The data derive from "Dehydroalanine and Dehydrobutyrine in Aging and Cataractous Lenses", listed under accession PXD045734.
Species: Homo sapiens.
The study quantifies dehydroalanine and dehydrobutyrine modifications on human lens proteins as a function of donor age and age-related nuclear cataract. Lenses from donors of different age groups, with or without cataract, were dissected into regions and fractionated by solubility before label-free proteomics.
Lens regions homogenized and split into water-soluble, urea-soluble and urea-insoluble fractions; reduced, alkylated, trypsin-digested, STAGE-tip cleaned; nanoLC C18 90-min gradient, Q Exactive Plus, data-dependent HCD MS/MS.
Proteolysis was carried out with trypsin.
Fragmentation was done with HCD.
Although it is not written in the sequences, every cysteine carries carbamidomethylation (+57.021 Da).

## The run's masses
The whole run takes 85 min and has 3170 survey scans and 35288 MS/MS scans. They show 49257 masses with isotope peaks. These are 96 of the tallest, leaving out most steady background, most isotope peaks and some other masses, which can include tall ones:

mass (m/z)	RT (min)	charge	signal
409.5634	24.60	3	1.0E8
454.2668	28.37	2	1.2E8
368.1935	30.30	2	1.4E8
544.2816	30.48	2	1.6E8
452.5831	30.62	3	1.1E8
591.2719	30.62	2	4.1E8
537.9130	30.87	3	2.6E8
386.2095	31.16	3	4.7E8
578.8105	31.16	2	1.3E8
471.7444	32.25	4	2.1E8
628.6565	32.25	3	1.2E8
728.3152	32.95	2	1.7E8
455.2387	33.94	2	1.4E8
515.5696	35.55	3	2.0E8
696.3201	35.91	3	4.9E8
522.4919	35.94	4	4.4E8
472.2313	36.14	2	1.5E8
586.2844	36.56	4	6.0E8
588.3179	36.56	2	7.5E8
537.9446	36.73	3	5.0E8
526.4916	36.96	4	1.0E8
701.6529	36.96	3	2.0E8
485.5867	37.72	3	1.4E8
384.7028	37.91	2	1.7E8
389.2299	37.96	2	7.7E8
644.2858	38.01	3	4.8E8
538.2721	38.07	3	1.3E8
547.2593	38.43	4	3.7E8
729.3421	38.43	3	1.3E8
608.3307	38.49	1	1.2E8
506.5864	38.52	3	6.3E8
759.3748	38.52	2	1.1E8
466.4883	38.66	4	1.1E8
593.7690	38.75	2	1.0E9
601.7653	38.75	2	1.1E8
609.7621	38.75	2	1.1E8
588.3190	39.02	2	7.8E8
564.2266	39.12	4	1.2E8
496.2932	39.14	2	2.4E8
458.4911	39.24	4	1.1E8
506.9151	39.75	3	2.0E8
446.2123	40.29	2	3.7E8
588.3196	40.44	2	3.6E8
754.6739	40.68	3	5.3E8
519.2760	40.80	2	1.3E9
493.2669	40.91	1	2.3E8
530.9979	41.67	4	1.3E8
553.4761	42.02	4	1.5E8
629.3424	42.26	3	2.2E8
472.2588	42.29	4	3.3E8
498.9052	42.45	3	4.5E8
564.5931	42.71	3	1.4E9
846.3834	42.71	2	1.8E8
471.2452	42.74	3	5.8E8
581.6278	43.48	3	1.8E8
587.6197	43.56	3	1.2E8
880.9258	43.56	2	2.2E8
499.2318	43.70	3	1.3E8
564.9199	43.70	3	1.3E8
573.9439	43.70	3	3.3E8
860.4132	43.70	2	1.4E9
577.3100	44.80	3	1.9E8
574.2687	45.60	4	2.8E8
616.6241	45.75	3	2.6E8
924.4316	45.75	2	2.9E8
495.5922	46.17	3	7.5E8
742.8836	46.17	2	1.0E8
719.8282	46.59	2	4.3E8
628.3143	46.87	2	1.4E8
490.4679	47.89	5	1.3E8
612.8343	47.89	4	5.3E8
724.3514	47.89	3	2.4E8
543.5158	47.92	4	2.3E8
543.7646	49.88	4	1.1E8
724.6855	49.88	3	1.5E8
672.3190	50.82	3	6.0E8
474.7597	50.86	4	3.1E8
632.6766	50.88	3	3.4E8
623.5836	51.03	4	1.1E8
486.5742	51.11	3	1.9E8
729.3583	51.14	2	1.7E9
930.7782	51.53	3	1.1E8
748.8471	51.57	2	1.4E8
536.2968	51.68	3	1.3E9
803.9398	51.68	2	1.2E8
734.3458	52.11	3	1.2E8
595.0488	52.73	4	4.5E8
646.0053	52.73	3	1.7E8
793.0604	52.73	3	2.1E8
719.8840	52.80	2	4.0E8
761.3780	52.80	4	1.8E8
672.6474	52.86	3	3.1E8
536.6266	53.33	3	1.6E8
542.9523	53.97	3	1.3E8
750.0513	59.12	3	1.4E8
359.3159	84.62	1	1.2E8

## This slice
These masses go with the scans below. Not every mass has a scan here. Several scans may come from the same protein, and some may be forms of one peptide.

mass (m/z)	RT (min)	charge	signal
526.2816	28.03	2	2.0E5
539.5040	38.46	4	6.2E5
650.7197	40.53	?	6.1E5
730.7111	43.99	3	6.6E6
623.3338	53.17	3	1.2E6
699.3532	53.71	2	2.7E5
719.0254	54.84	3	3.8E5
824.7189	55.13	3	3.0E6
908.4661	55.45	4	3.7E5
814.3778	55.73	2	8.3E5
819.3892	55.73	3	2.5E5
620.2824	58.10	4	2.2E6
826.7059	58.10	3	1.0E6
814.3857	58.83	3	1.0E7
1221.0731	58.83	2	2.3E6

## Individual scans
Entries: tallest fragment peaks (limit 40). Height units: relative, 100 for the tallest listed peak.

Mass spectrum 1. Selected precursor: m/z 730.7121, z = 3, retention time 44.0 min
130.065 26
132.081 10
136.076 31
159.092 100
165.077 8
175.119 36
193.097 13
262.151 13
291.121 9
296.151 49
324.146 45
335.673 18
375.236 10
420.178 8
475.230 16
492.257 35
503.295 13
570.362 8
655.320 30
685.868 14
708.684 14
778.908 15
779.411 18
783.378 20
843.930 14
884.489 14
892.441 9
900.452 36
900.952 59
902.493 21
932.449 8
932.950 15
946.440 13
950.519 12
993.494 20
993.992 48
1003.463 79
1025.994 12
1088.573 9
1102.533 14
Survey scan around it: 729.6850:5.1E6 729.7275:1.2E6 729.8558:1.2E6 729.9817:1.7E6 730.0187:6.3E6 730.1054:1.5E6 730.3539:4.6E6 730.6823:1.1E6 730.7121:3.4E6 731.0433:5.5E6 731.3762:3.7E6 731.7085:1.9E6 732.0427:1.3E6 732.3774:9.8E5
Ions assigned:
m/z 175.119: y1 +R
m/z 492.257: y4 +PGY
m/z 655.320: y5 +Y
m/z 783.378: y6 +Q
m/z 946.440: y7 +Y
m/z 1003.463: y8 +G
m/z 1102.533: y9 +V
m/z 570.362: b6
m/z 902.493: b10
m/z 1088.573: b11 +W
m/z 475.230: y4-NH3
m/z 884.489: b10-H2O
m/z 136.076: immonium Y
m/z 159.092: immonium W
Top candidate: VGSVKVSSGTWVGYQYPGYR 0.90
Protein: Beta-crystallin B1 (CRYBB1, P53674)

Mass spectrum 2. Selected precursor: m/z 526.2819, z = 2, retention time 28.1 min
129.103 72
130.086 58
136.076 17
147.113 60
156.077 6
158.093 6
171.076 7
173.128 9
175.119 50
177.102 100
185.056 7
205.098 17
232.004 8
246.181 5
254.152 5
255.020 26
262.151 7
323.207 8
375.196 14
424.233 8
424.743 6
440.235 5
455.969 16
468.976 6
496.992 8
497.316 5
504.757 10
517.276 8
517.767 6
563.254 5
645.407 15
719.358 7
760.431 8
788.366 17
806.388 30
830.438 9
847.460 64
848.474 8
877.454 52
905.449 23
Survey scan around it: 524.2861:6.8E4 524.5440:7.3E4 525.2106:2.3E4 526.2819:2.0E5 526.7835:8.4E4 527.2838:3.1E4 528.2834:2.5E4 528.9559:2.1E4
Ions assigned:
m/z 147.113: y1 +K
m/z 246.181: y2 +V
m/z 645.407: y6
m/z 323.207: y6++
m/z 760.431: y7 +D
m/z 847.460: y8 +S
m/z 424.233: y8++
m/z 205.098: b2 +GF
m/z 563.254: b5 +SDR
m/z 719.358: b7 +VG
m/z 806.388: b8 +S
m/z 905.449: b9 +V
m/z 129.103: y1-H2O
m/z 130.086: y1-NH3
m/z 830.438: y8-NH3
m/z 788.366: b8-H2O
m/z 177.102: a2
m/z 877.454: a9
m/z 517.276: precursor-H2O++
m/z 517.767: precursor-NH3++
Top candidate: GFSDRVGSVK 0.99
Protein: Beta-crystallin B1 (CRYBB1, P53674)

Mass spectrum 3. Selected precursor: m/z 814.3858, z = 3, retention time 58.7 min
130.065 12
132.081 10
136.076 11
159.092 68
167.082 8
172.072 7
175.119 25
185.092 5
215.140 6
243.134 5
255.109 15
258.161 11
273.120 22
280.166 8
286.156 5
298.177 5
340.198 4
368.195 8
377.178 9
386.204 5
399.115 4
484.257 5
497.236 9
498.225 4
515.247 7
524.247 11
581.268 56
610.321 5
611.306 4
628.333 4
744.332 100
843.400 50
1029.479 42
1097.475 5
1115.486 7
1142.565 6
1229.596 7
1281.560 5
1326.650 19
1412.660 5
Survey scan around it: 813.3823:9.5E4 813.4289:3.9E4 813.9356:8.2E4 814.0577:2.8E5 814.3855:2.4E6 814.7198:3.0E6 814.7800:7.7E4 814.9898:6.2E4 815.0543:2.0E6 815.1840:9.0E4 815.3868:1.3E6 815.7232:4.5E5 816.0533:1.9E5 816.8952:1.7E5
Ions assigned:
m/z 175.119: y1 +R
m/z 377.178: y3 +SD
m/z 524.247: y4 +F
m/z 581.268: y5 +G
m/z 744.332: y6 +Y
m/z 843.400: y7 +V
m/z 1029.479: y8 +W
m/z 1142.565: y9 +L
m/z 1229.596: y10 +S
m/z 1326.650: y11 +P
m/z 172.072: b2 +GN
m/z 273.120: b3 +T
m/z 386.204: b4 +I
m/z 515.247: b5 +E
m/z 628.333: b6 +I
m/z 1115.486: b11
m/z 1412.660: b14 +PSL
m/z 255.109: b3-H2O
m/z 368.195: b4-H2O
m/z 497.236: b5-H2O
m/z 498.225: b5-NH3
m/z 610.321: b6-H2O
m/z 611.306: b6-NH3
m/z 1097.475: b11-H2O
m/z 1281.560: b13-H2O
m/z 167.082: PS-H2O internal
m/z 185.092: PS internal
m/z 215.140: TI internal
m/z 243.134: IE internal
m/z 258.161: WV-CO internal
m/z 280.166: PSL-H2O internal
m/z 286.156: WV internal
m/z 298.177: PSL internal
m/z 484.257: PSLW internal
m/z 136.076: immonium Y
m/z 159.092: immonium W
Top candidate: GNTIEIQ[+0.9840]GDDAPSLWVYGFSDR 0.85
Protein: Beta-crystallin B1 (CRYBB1, P53674)

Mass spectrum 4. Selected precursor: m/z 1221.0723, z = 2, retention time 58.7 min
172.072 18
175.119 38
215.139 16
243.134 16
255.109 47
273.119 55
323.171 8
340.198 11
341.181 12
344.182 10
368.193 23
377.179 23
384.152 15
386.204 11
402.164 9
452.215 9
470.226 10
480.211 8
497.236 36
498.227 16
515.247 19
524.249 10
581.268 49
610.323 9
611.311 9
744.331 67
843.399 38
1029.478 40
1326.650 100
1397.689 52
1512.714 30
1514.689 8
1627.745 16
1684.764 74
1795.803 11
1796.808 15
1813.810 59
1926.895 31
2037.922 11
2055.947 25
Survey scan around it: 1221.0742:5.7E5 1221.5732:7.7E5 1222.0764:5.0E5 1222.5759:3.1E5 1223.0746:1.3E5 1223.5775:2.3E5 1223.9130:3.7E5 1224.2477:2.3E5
The same neutral mass as scan 3, at another charge and at about the same time. The peaks in common include scan 3's y1, y3, y4, y5, y6, y7, y8 and y11.
Ions assigned:
m/z 175.119: y1 +R
m/z 377.179: y3 +SD
m/z 524.249: y4 +F
m/z 581.268: y5 +G
m/z 744.331: y6 +Y
m/z 843.399: y7 +V
m/z 1029.478: y8 +W
m/z 1326.650: y11 +PSL
m/z 1397.689: y12 +A
m/z 1512.714: y13 +D
m/z 1627.745: y14 +D
m/z 1684.764: y15 +G
m/z 1813.810: y16 +Q[+0.9840]
m/z 1926.895: y17 +I
m/z 2055.947: y18 +E
m/z 172.072: b2 +GN
m/z 273.119: b3 +T
m/z 386.204: b4 +I
m/z 515.247: b5 +E
m/z 1795.803: y16-H2O
m/z 2037.922: y18-H2O
m/z 255.109: b3-H2O
m/z 368.193: b4-H2O
m/z 497.236: b5-H2O
m/z 610.323: b6-H2O
m/z 611.311: b6-NH3
m/z 215.139: TI internal
m/z 243.134: IE internal
m/z 344.182: TIE internal
m/z 1796.808: y16-H2O isotope
Top candidate: GNTIEIQ[+0.9840]GDDAPSLWVYGFSDR 0.99
Protein: Beta-crystallin B1 (CRYBB1, P53674)

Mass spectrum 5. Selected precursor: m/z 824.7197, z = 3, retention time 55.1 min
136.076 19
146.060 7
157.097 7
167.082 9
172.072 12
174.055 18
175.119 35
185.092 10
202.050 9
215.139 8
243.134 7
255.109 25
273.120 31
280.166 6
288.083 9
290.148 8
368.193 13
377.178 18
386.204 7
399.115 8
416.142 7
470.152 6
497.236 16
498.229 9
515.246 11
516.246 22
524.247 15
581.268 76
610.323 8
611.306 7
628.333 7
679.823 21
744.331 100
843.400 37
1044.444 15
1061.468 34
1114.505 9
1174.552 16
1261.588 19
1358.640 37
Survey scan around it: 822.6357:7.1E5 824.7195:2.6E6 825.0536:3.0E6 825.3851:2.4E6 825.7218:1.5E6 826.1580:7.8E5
Compared with scan 3, the neutral mass is about 31.00 Da heavier. The peaks in common include scan 3's b5, b6, y1, y3, y4, y5, y6 and y7.
Ions assigned:
m/z 175.119: y1 +R
m/z 290.148: y2 +D
m/z 377.178: y3 +S
m/z 524.247: y4 +F
m/z 581.268: y5 +G
m/z 744.331: y6 +Y
m/z 843.400: y7 +V
m/z 1061.468: y8 +W[+31.9898]
m/z 1174.552: y9 +L
m/z 1261.588: y10 +S
m/z 1358.640: y11 +P
m/z 679.823: y11++
m/z 172.072: b2 +GN
m/z 273.120: b3 +T
m/z 386.204: b4 +I
m/z 515.246: b5 +E
m/z 628.333: b6 +I
m/z 1114.505: b11
m/z 1044.444: y8-NH3
m/z 255.109: b3-H2O
m/z 368.193: b4-H2O
m/z 497.236: b5-H2O
m/z 610.323: b6-H2O
m/z 611.306: b6-NH3
m/z 157.097: PS-CO internal
m/z 167.082: PS-H2O internal
m/z 185.092: PS internal
m/z 215.139: TI internal
m/z 243.134: IE internal
m/z 288.083: GDD internal
m/z 416.142: QGDD internal
m/z 516.246: PSLW[+31.9898] internal
m/z 136.076: immonium Y
Top candidate: GNTIEIQGDDAPSLW[+31.9898]VYGFSDR 0.90
Protein: Beta-crystallin B1 (CRYBB1, P53674)

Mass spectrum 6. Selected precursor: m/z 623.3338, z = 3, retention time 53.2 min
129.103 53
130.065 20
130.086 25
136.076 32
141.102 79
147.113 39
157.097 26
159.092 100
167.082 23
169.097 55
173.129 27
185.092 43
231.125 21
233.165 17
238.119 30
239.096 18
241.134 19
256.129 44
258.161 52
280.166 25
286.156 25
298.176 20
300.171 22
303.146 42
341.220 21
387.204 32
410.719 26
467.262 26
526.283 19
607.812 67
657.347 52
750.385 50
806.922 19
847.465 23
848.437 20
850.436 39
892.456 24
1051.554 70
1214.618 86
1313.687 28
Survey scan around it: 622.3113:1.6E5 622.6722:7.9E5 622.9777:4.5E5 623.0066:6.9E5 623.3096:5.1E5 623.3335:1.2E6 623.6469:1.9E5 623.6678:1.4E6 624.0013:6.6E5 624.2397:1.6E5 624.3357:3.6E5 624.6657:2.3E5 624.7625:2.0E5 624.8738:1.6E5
Ions assigned:
m/z 147.113: y1 +K
m/z 847.465: y8
m/z 1051.554: y10 +GF
m/z 526.283: y10++
m/z 1214.618: y11 +Y
m/z 607.812: y11++
m/z 1313.687: y12 +V
m/z 657.347: y12++
m/z 750.385: y13++ +W
m/z 806.922: y14++ +L
m/z 169.097: b2 +AP
m/z 256.129: b3 +S
m/z 129.103: y1-H2O
m/z 130.086: y1-NH3
m/z 238.119: b3-H2O
m/z 141.102: a2
m/z 157.097: VG internal
m/z 167.082: PS-H2O internal
m/z 185.092: PS internal
m/z 258.161: WV-CO internal
m/z 280.166: PSL-H2O internal
m/z 286.156: WV internal
m/z 298.176: PSL internal
m/z 300.171: LW internal
m/z 387.204: SLW internal
m/z 136.076: immonium Y
m/z 159.092: immonium W
Top candidate: APSLWVYGFSDRVGSVK 0.99
Protein: Beta-crystallin B1 (CRYBB1, P53674)

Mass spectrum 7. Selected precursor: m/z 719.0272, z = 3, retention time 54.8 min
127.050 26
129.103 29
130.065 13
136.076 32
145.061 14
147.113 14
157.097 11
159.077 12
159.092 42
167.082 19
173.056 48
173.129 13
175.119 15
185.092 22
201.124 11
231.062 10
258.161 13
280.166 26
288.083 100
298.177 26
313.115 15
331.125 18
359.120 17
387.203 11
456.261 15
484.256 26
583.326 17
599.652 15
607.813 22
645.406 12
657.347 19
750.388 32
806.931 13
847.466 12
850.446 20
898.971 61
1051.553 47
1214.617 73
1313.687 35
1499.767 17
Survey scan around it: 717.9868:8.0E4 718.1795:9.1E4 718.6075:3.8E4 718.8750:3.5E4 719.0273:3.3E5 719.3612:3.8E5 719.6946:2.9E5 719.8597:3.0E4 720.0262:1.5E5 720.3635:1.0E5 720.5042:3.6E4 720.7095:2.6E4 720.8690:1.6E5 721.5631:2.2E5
Relative to scan 6, the neutral mass is about 287.08 Da heavier. Shared peaks include that scan's y8, y10, y11, y11++, y12, y12++, y13++ and y14++.
Ions assigned:
m/z 147.113: y1 +K
m/z 645.406: y6
m/z 847.466: y8 +SD
m/z 1051.553: y10 +GF
m/z 1214.617: y11 +Y
m/z 607.813: y11++
m/z 1313.687: y12 +V
m/z 657.347: y12++
m/z 1499.767: y13 +W
m/z 750.388: y13++
m/z 806.931: y14++ +L
m/z 850.446: y15++ +S
m/z 898.971: y16++ +P
m/z 173.056: b2 +GD
m/z 288.083: b3 +D
m/z 359.120: b4 +A
m/z 129.103: y1-H2O
m/z 145.061: a2
m/z 331.125: a4
m/z 157.097: VG internal
m/z 167.082: PS-H2O internal
m/z 173.129: SL-CO internal
m/z 185.092: PS internal
m/z 201.124: SL internal
m/z 231.062: DD internal
m/z 280.166: PSL-H2O internal
m/z 298.177: PSL internal
m/z 387.203: SLW internal
m/z 484.256: PSLW internal
m/z 583.326: PSLWV internal
m/z 136.076: immonium Y
m/z 159.092: immonium W
Top candidate: GDDAPSLWVYGFSDRVGSVK 0.99
Protein: Beta-crystallin B1 (CRYBB1, P53674)

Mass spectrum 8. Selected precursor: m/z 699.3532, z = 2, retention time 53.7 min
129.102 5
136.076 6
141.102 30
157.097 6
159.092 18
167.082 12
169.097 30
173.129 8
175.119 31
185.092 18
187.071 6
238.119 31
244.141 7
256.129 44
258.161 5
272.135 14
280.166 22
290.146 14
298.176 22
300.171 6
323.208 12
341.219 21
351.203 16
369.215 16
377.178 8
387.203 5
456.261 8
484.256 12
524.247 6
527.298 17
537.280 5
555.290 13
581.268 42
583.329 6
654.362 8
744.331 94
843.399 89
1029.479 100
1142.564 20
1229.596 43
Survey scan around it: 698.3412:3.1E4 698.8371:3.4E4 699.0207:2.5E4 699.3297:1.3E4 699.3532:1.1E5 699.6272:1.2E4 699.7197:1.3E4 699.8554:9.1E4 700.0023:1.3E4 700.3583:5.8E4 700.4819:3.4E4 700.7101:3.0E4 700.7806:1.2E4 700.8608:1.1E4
Compared with scan 6, the neutral mass is about 470.29 Da lighter. Shared peaks include that scan's b2 and b3. Shifted by that mass: scan 6's y8 to 377.178 (y3 here), y10 to 581.268 (y5 here), y11 to 744.331 (y6 here), y12 to 843.399 (y7 here).
Ions assigned:
m/z 175.119: y1 +R
m/z 290.146: y2 +D
m/z 377.178: y3 +S
m/z 524.247: y4 +F
m/z 581.268: y5 +G
m/z 744.331: y6 +Y
m/z 843.399: y7 +V
m/z 1029.479: y8 +W
m/z 1142.564: y9 +L
m/z 1229.596: y10 +S
m/z 169.097: b2 +AP
m/z 256.129: b3 +S
m/z 369.215: b4 +L
m/z 555.290: b5 +W
m/z 654.362: b6 +V
m/z 272.135: y2-H2O
m/z 238.119: b3-H2O
m/z 351.203: b4-H2O
m/z 537.280: b5-H2O
m/z 141.102: a2
m/z 341.219: a4
m/z 527.298: a5
m/z 157.097: PS-CO internal
m/z 167.082: PS-H2O internal
m/z 185.092: PS internal
m/z 280.166: PSL-H2O internal
m/z 298.176: PSL internal
m/z 300.171: LW internal
m/z 387.203: SLW internal
m/z 484.256: PSLW internal
m/z 583.329: PSLWV internal
m/z 136.076: immonium Y
m/z 159.092: immonium W
Top candidate: APSLWVYGFSDR 0.99
Protein: Beta-crystallin B1 (CRYBB1, P53674)

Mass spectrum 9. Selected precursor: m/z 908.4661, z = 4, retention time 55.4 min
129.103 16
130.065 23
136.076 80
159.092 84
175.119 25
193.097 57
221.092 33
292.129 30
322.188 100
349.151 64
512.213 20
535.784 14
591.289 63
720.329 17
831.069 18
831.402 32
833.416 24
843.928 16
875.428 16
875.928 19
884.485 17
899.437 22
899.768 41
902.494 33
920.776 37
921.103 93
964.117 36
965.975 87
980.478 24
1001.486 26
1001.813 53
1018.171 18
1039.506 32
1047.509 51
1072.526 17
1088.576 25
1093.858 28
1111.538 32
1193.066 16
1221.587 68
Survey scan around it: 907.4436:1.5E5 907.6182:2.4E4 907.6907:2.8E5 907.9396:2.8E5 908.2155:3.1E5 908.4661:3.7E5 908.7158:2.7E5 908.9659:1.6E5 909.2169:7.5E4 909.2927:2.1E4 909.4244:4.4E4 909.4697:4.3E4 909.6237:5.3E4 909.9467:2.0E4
Ions assigned:
m/z 175.119: y1 +R
m/z 322.188: y2 +F
m/z 591.289: y5 +PGD
m/z 720.329: y6 +E
m/z 833.416: y7 +L
m/z 965.975: y16++
m/z 1047.509: y17++ +Y
m/z 1111.538: y18++ +Q
m/z 1193.066: y19++ +Y
m/z 1221.587: y20++ +G
m/z 902.494: b10
m/z 1088.576: b11 +W
m/z 884.485: b10-H2O
m/z 535.784: b11-H2O++
m/z 129.103: a2
m/z 193.097: GY-CO internal
m/z 221.092: GY internal
m/z 292.129: YQ internal
m/z 349.151: GYQ internal
m/z 512.213: GYQY internal
m/z 136.076: immonium Y
m/z 159.092: immonium W
Top candidate: VGSVKVSSGTWVGYQYPGYRGYQYLLEPGDFR via the M+2 peak 0.90
Protein: Beta-crystallin B1 (CRYBB1, P53674)

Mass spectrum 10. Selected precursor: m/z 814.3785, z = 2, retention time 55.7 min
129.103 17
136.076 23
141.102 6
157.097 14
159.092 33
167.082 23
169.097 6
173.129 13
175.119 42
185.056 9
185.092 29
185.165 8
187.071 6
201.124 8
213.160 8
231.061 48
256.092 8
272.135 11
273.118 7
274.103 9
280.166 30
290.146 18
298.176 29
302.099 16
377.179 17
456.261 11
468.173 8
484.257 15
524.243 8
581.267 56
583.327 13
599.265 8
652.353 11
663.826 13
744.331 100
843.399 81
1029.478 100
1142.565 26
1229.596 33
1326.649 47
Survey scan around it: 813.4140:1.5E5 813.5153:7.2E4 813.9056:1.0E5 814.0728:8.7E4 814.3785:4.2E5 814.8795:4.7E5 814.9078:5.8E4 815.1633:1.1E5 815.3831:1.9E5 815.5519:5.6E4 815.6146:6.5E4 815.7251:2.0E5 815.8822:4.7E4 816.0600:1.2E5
Compared with scan 8, the neutral mass is about 230.05 Da heavier. The peaks in common include that scan's y3, y4, y5, y6, y7, y8, y9 and y10. Shifted by that mass: that scan's b4 to 599.265 (b6 here).
Ions assigned:
m/z 175.119: y1 +R
m/z 290.146: y2 +D
m/z 377.179: y3 +S
m/z 524.243: y4 +F
m/z 581.267: y5 +G
m/z 744.331: y6 +Y
m/z 843.399: y7 +V
m/z 1029.478: y8 +W
m/z 1142.565: y9 +L
m/z 1229.596: y10 +S
m/z 1326.649: y11 +P
m/z 663.826: y11++
m/z 231.061: b2 +DD
m/z 302.099: b3 +A
m/z 599.265: b6 +PSL
m/z 272.135: y2-H2O
m/z 273.118: y2-NH3
m/z 468.173: b5-H2O
m/z 274.103: a3
m/z 141.102: AP-CO internal
m/z 157.097: PS-CO internal
m/z 167.082: PS-H2O internal
m/z 169.097: AP internal
m/z 173.129: SL-CO internal
m/z 185.092: PS internal
m/z 187.071: DA internal
m/z 201.124: SL internal
m/z 280.166: PSL-H2O internal
m/z 298.176: PSL internal
m/z 484.257: PSLW internal
m/z 583.327: PSLWV internal
m/z 136.076: immonium Y
m/z 159.092: immonium W
Top candidate: DDAPSLWVYGFSDR 0.99
Protein: Beta-crystallin B1 (CRYBB1, P53674)

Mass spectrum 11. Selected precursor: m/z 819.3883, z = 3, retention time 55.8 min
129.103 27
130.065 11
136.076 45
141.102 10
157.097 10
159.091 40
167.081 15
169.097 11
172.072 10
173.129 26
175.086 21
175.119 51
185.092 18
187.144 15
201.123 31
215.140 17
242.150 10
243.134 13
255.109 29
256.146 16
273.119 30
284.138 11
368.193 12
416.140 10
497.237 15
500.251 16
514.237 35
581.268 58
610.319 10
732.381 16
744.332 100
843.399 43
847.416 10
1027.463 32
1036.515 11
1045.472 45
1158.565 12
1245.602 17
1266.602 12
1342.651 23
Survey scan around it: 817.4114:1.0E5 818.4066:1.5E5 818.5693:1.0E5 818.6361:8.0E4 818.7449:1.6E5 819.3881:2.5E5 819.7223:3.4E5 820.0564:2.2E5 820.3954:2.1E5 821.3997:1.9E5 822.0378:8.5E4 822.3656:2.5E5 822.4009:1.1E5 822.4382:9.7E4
Ions assigned:
m/z 175.119: y1 +R
m/z 581.268: y5
m/z 744.332: y6 +Y
m/z 843.399: y7 +V
m/z 1045.472: y8 +W[+15.9949]
m/z 1158.565: y9 +L
m/z 1245.602: y10 +S
m/z 1342.651: y11 +P
m/z 172.072: b2 +GN
m/z 273.119: b3 +T
m/z 1027.463: y8-H2O
m/z 514.237: y8-H2O++
m/z 255.109: b3-H2O
m/z 368.193: b4-H2O
m/z 497.237: b5-H2O
m/z 610.319: b6-H2O
m/z 141.102: AP-CO internal
m/z 157.097: PS-CO internal
m/z 167.081: PS-H2O internal
m/z 169.097: AP internal
m/z 173.129: SL-CO internal
m/z 185.092: PS internal
m/z 187.144: TI-CO internal
m/z 201.123: SL internal
m/z 215.140: TI internal
m/z 242.150: IQ internal
m/z 243.134: IE internal
m/z 416.140: QGDD internal
m/z 500.251: PSLW[+15.9949] internal
m/z 136.076: immonium Y
m/z 159.091: immonium W
Top candidate: GNTIEIQGDDAPSLW[+15.9949]VYGFSDR 0.40
Protein: Beta-crystallin B1 (CRYBB1, P53674), if the peptide is right

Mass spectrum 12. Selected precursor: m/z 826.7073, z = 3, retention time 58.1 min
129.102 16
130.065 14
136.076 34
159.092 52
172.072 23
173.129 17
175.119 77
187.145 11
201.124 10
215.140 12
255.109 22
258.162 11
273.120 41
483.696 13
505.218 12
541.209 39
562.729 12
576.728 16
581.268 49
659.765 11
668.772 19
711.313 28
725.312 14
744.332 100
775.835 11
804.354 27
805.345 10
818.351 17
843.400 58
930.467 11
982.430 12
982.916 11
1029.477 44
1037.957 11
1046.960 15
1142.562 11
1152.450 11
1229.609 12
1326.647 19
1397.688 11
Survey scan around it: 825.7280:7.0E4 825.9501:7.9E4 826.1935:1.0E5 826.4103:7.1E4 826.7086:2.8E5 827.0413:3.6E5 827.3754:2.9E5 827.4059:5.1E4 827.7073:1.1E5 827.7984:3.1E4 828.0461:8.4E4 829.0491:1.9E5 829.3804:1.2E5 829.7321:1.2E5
Compared with scan 5, this peptide measures about 5.96 Da heavier. Shared peaks include that scan's b2, b3, y1, y5, y6 and y7.
Ions assigned:
m/z 175.119: y1 +R
m/z 581.268: y5
m/z 744.332: y6 +Y
m/z 843.400: y7 +V
m/z 1029.477: y8 +W
m/z 1142.562: y9 +L
m/z 1326.647: y11 +PS
m/z 1397.688: y12 +A
m/z 982.430: y17++
m/z 1046.960: y18++ +E
m/z 172.072: b2 +GN
m/z 273.120: b3 +T
m/z 1152.450: b11
m/z 1037.957: y18-H2O++
m/z 255.109: b3-H2O
m/z 173.129: SL-CO internal
m/z 187.145: TI-CO internal
m/z 201.124: SL internal
m/z 215.140: TI internal
m/z 136.076: immonium Y
m/z 159.092: immonium W
Top candidate: GNTIEIQGDDAPSLWVYGFSDR, carrying a potassium ion in place of a proton (+37.956 Da) at an undetermined site 0.90
Protein: Beta-crystallin B1 (CRYBB1, P53674)

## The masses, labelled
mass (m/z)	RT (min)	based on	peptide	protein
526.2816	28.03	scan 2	GFSDRVGSVK	CRYBB1
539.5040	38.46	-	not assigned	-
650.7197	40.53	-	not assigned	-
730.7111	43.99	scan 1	VGSVKVSSGTWVGYQYPGYR	CRYBB1
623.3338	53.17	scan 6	APSLWVYGFSDRVGSVK	CRYBB1
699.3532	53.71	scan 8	APSLWVYGFSDR	CRYBB1
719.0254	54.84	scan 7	GDDAPSLWVYGFSDRVGSVK	CRYBB1
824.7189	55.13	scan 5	GNTIEIQGDDAPSLW[+31.9898]VYGFSDR	CRYBB1
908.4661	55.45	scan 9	VGSVKVSSGTWVGYQYPGYRGYQYLLEPGDFR via the M+2 peak	CRYBB1
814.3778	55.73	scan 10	DDAPSLWVYGFSDR	CRYBB1
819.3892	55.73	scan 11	GNTIEIQGDDAPSLW[+15.9949]VYGFSDR (only a guess)	CRYBB1, if the peptide is right
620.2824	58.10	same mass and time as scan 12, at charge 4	GNTIEIQGDDAPSLWVYGFSDR with a potassium ion in place of a proton (+37.956 Da) (unlocalised)	CRYBB1
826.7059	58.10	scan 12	GNTIEIQGDDAPSLWVYGFSDR + a potassium ion in place of a proton (+37.956 Da) (site open)	CRYBB1
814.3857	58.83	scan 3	GNTIEIQ[+0.9840]GDDAPSLWVYGFSDR	CRYBB1
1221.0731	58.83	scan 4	GNTIEIQ[+0.9840]GDDAPSLWVYGFSDR	CRYBB1

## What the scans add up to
- Scans 1, 2, 3, 4, 5, 6, 7, 8, 9, 10 and 12: 8 peptides of Beta-crystallin B1 (CRYBB1, P53674). These scans cover residues 161-214 of its 252 residues. Scan 11 may belong here too.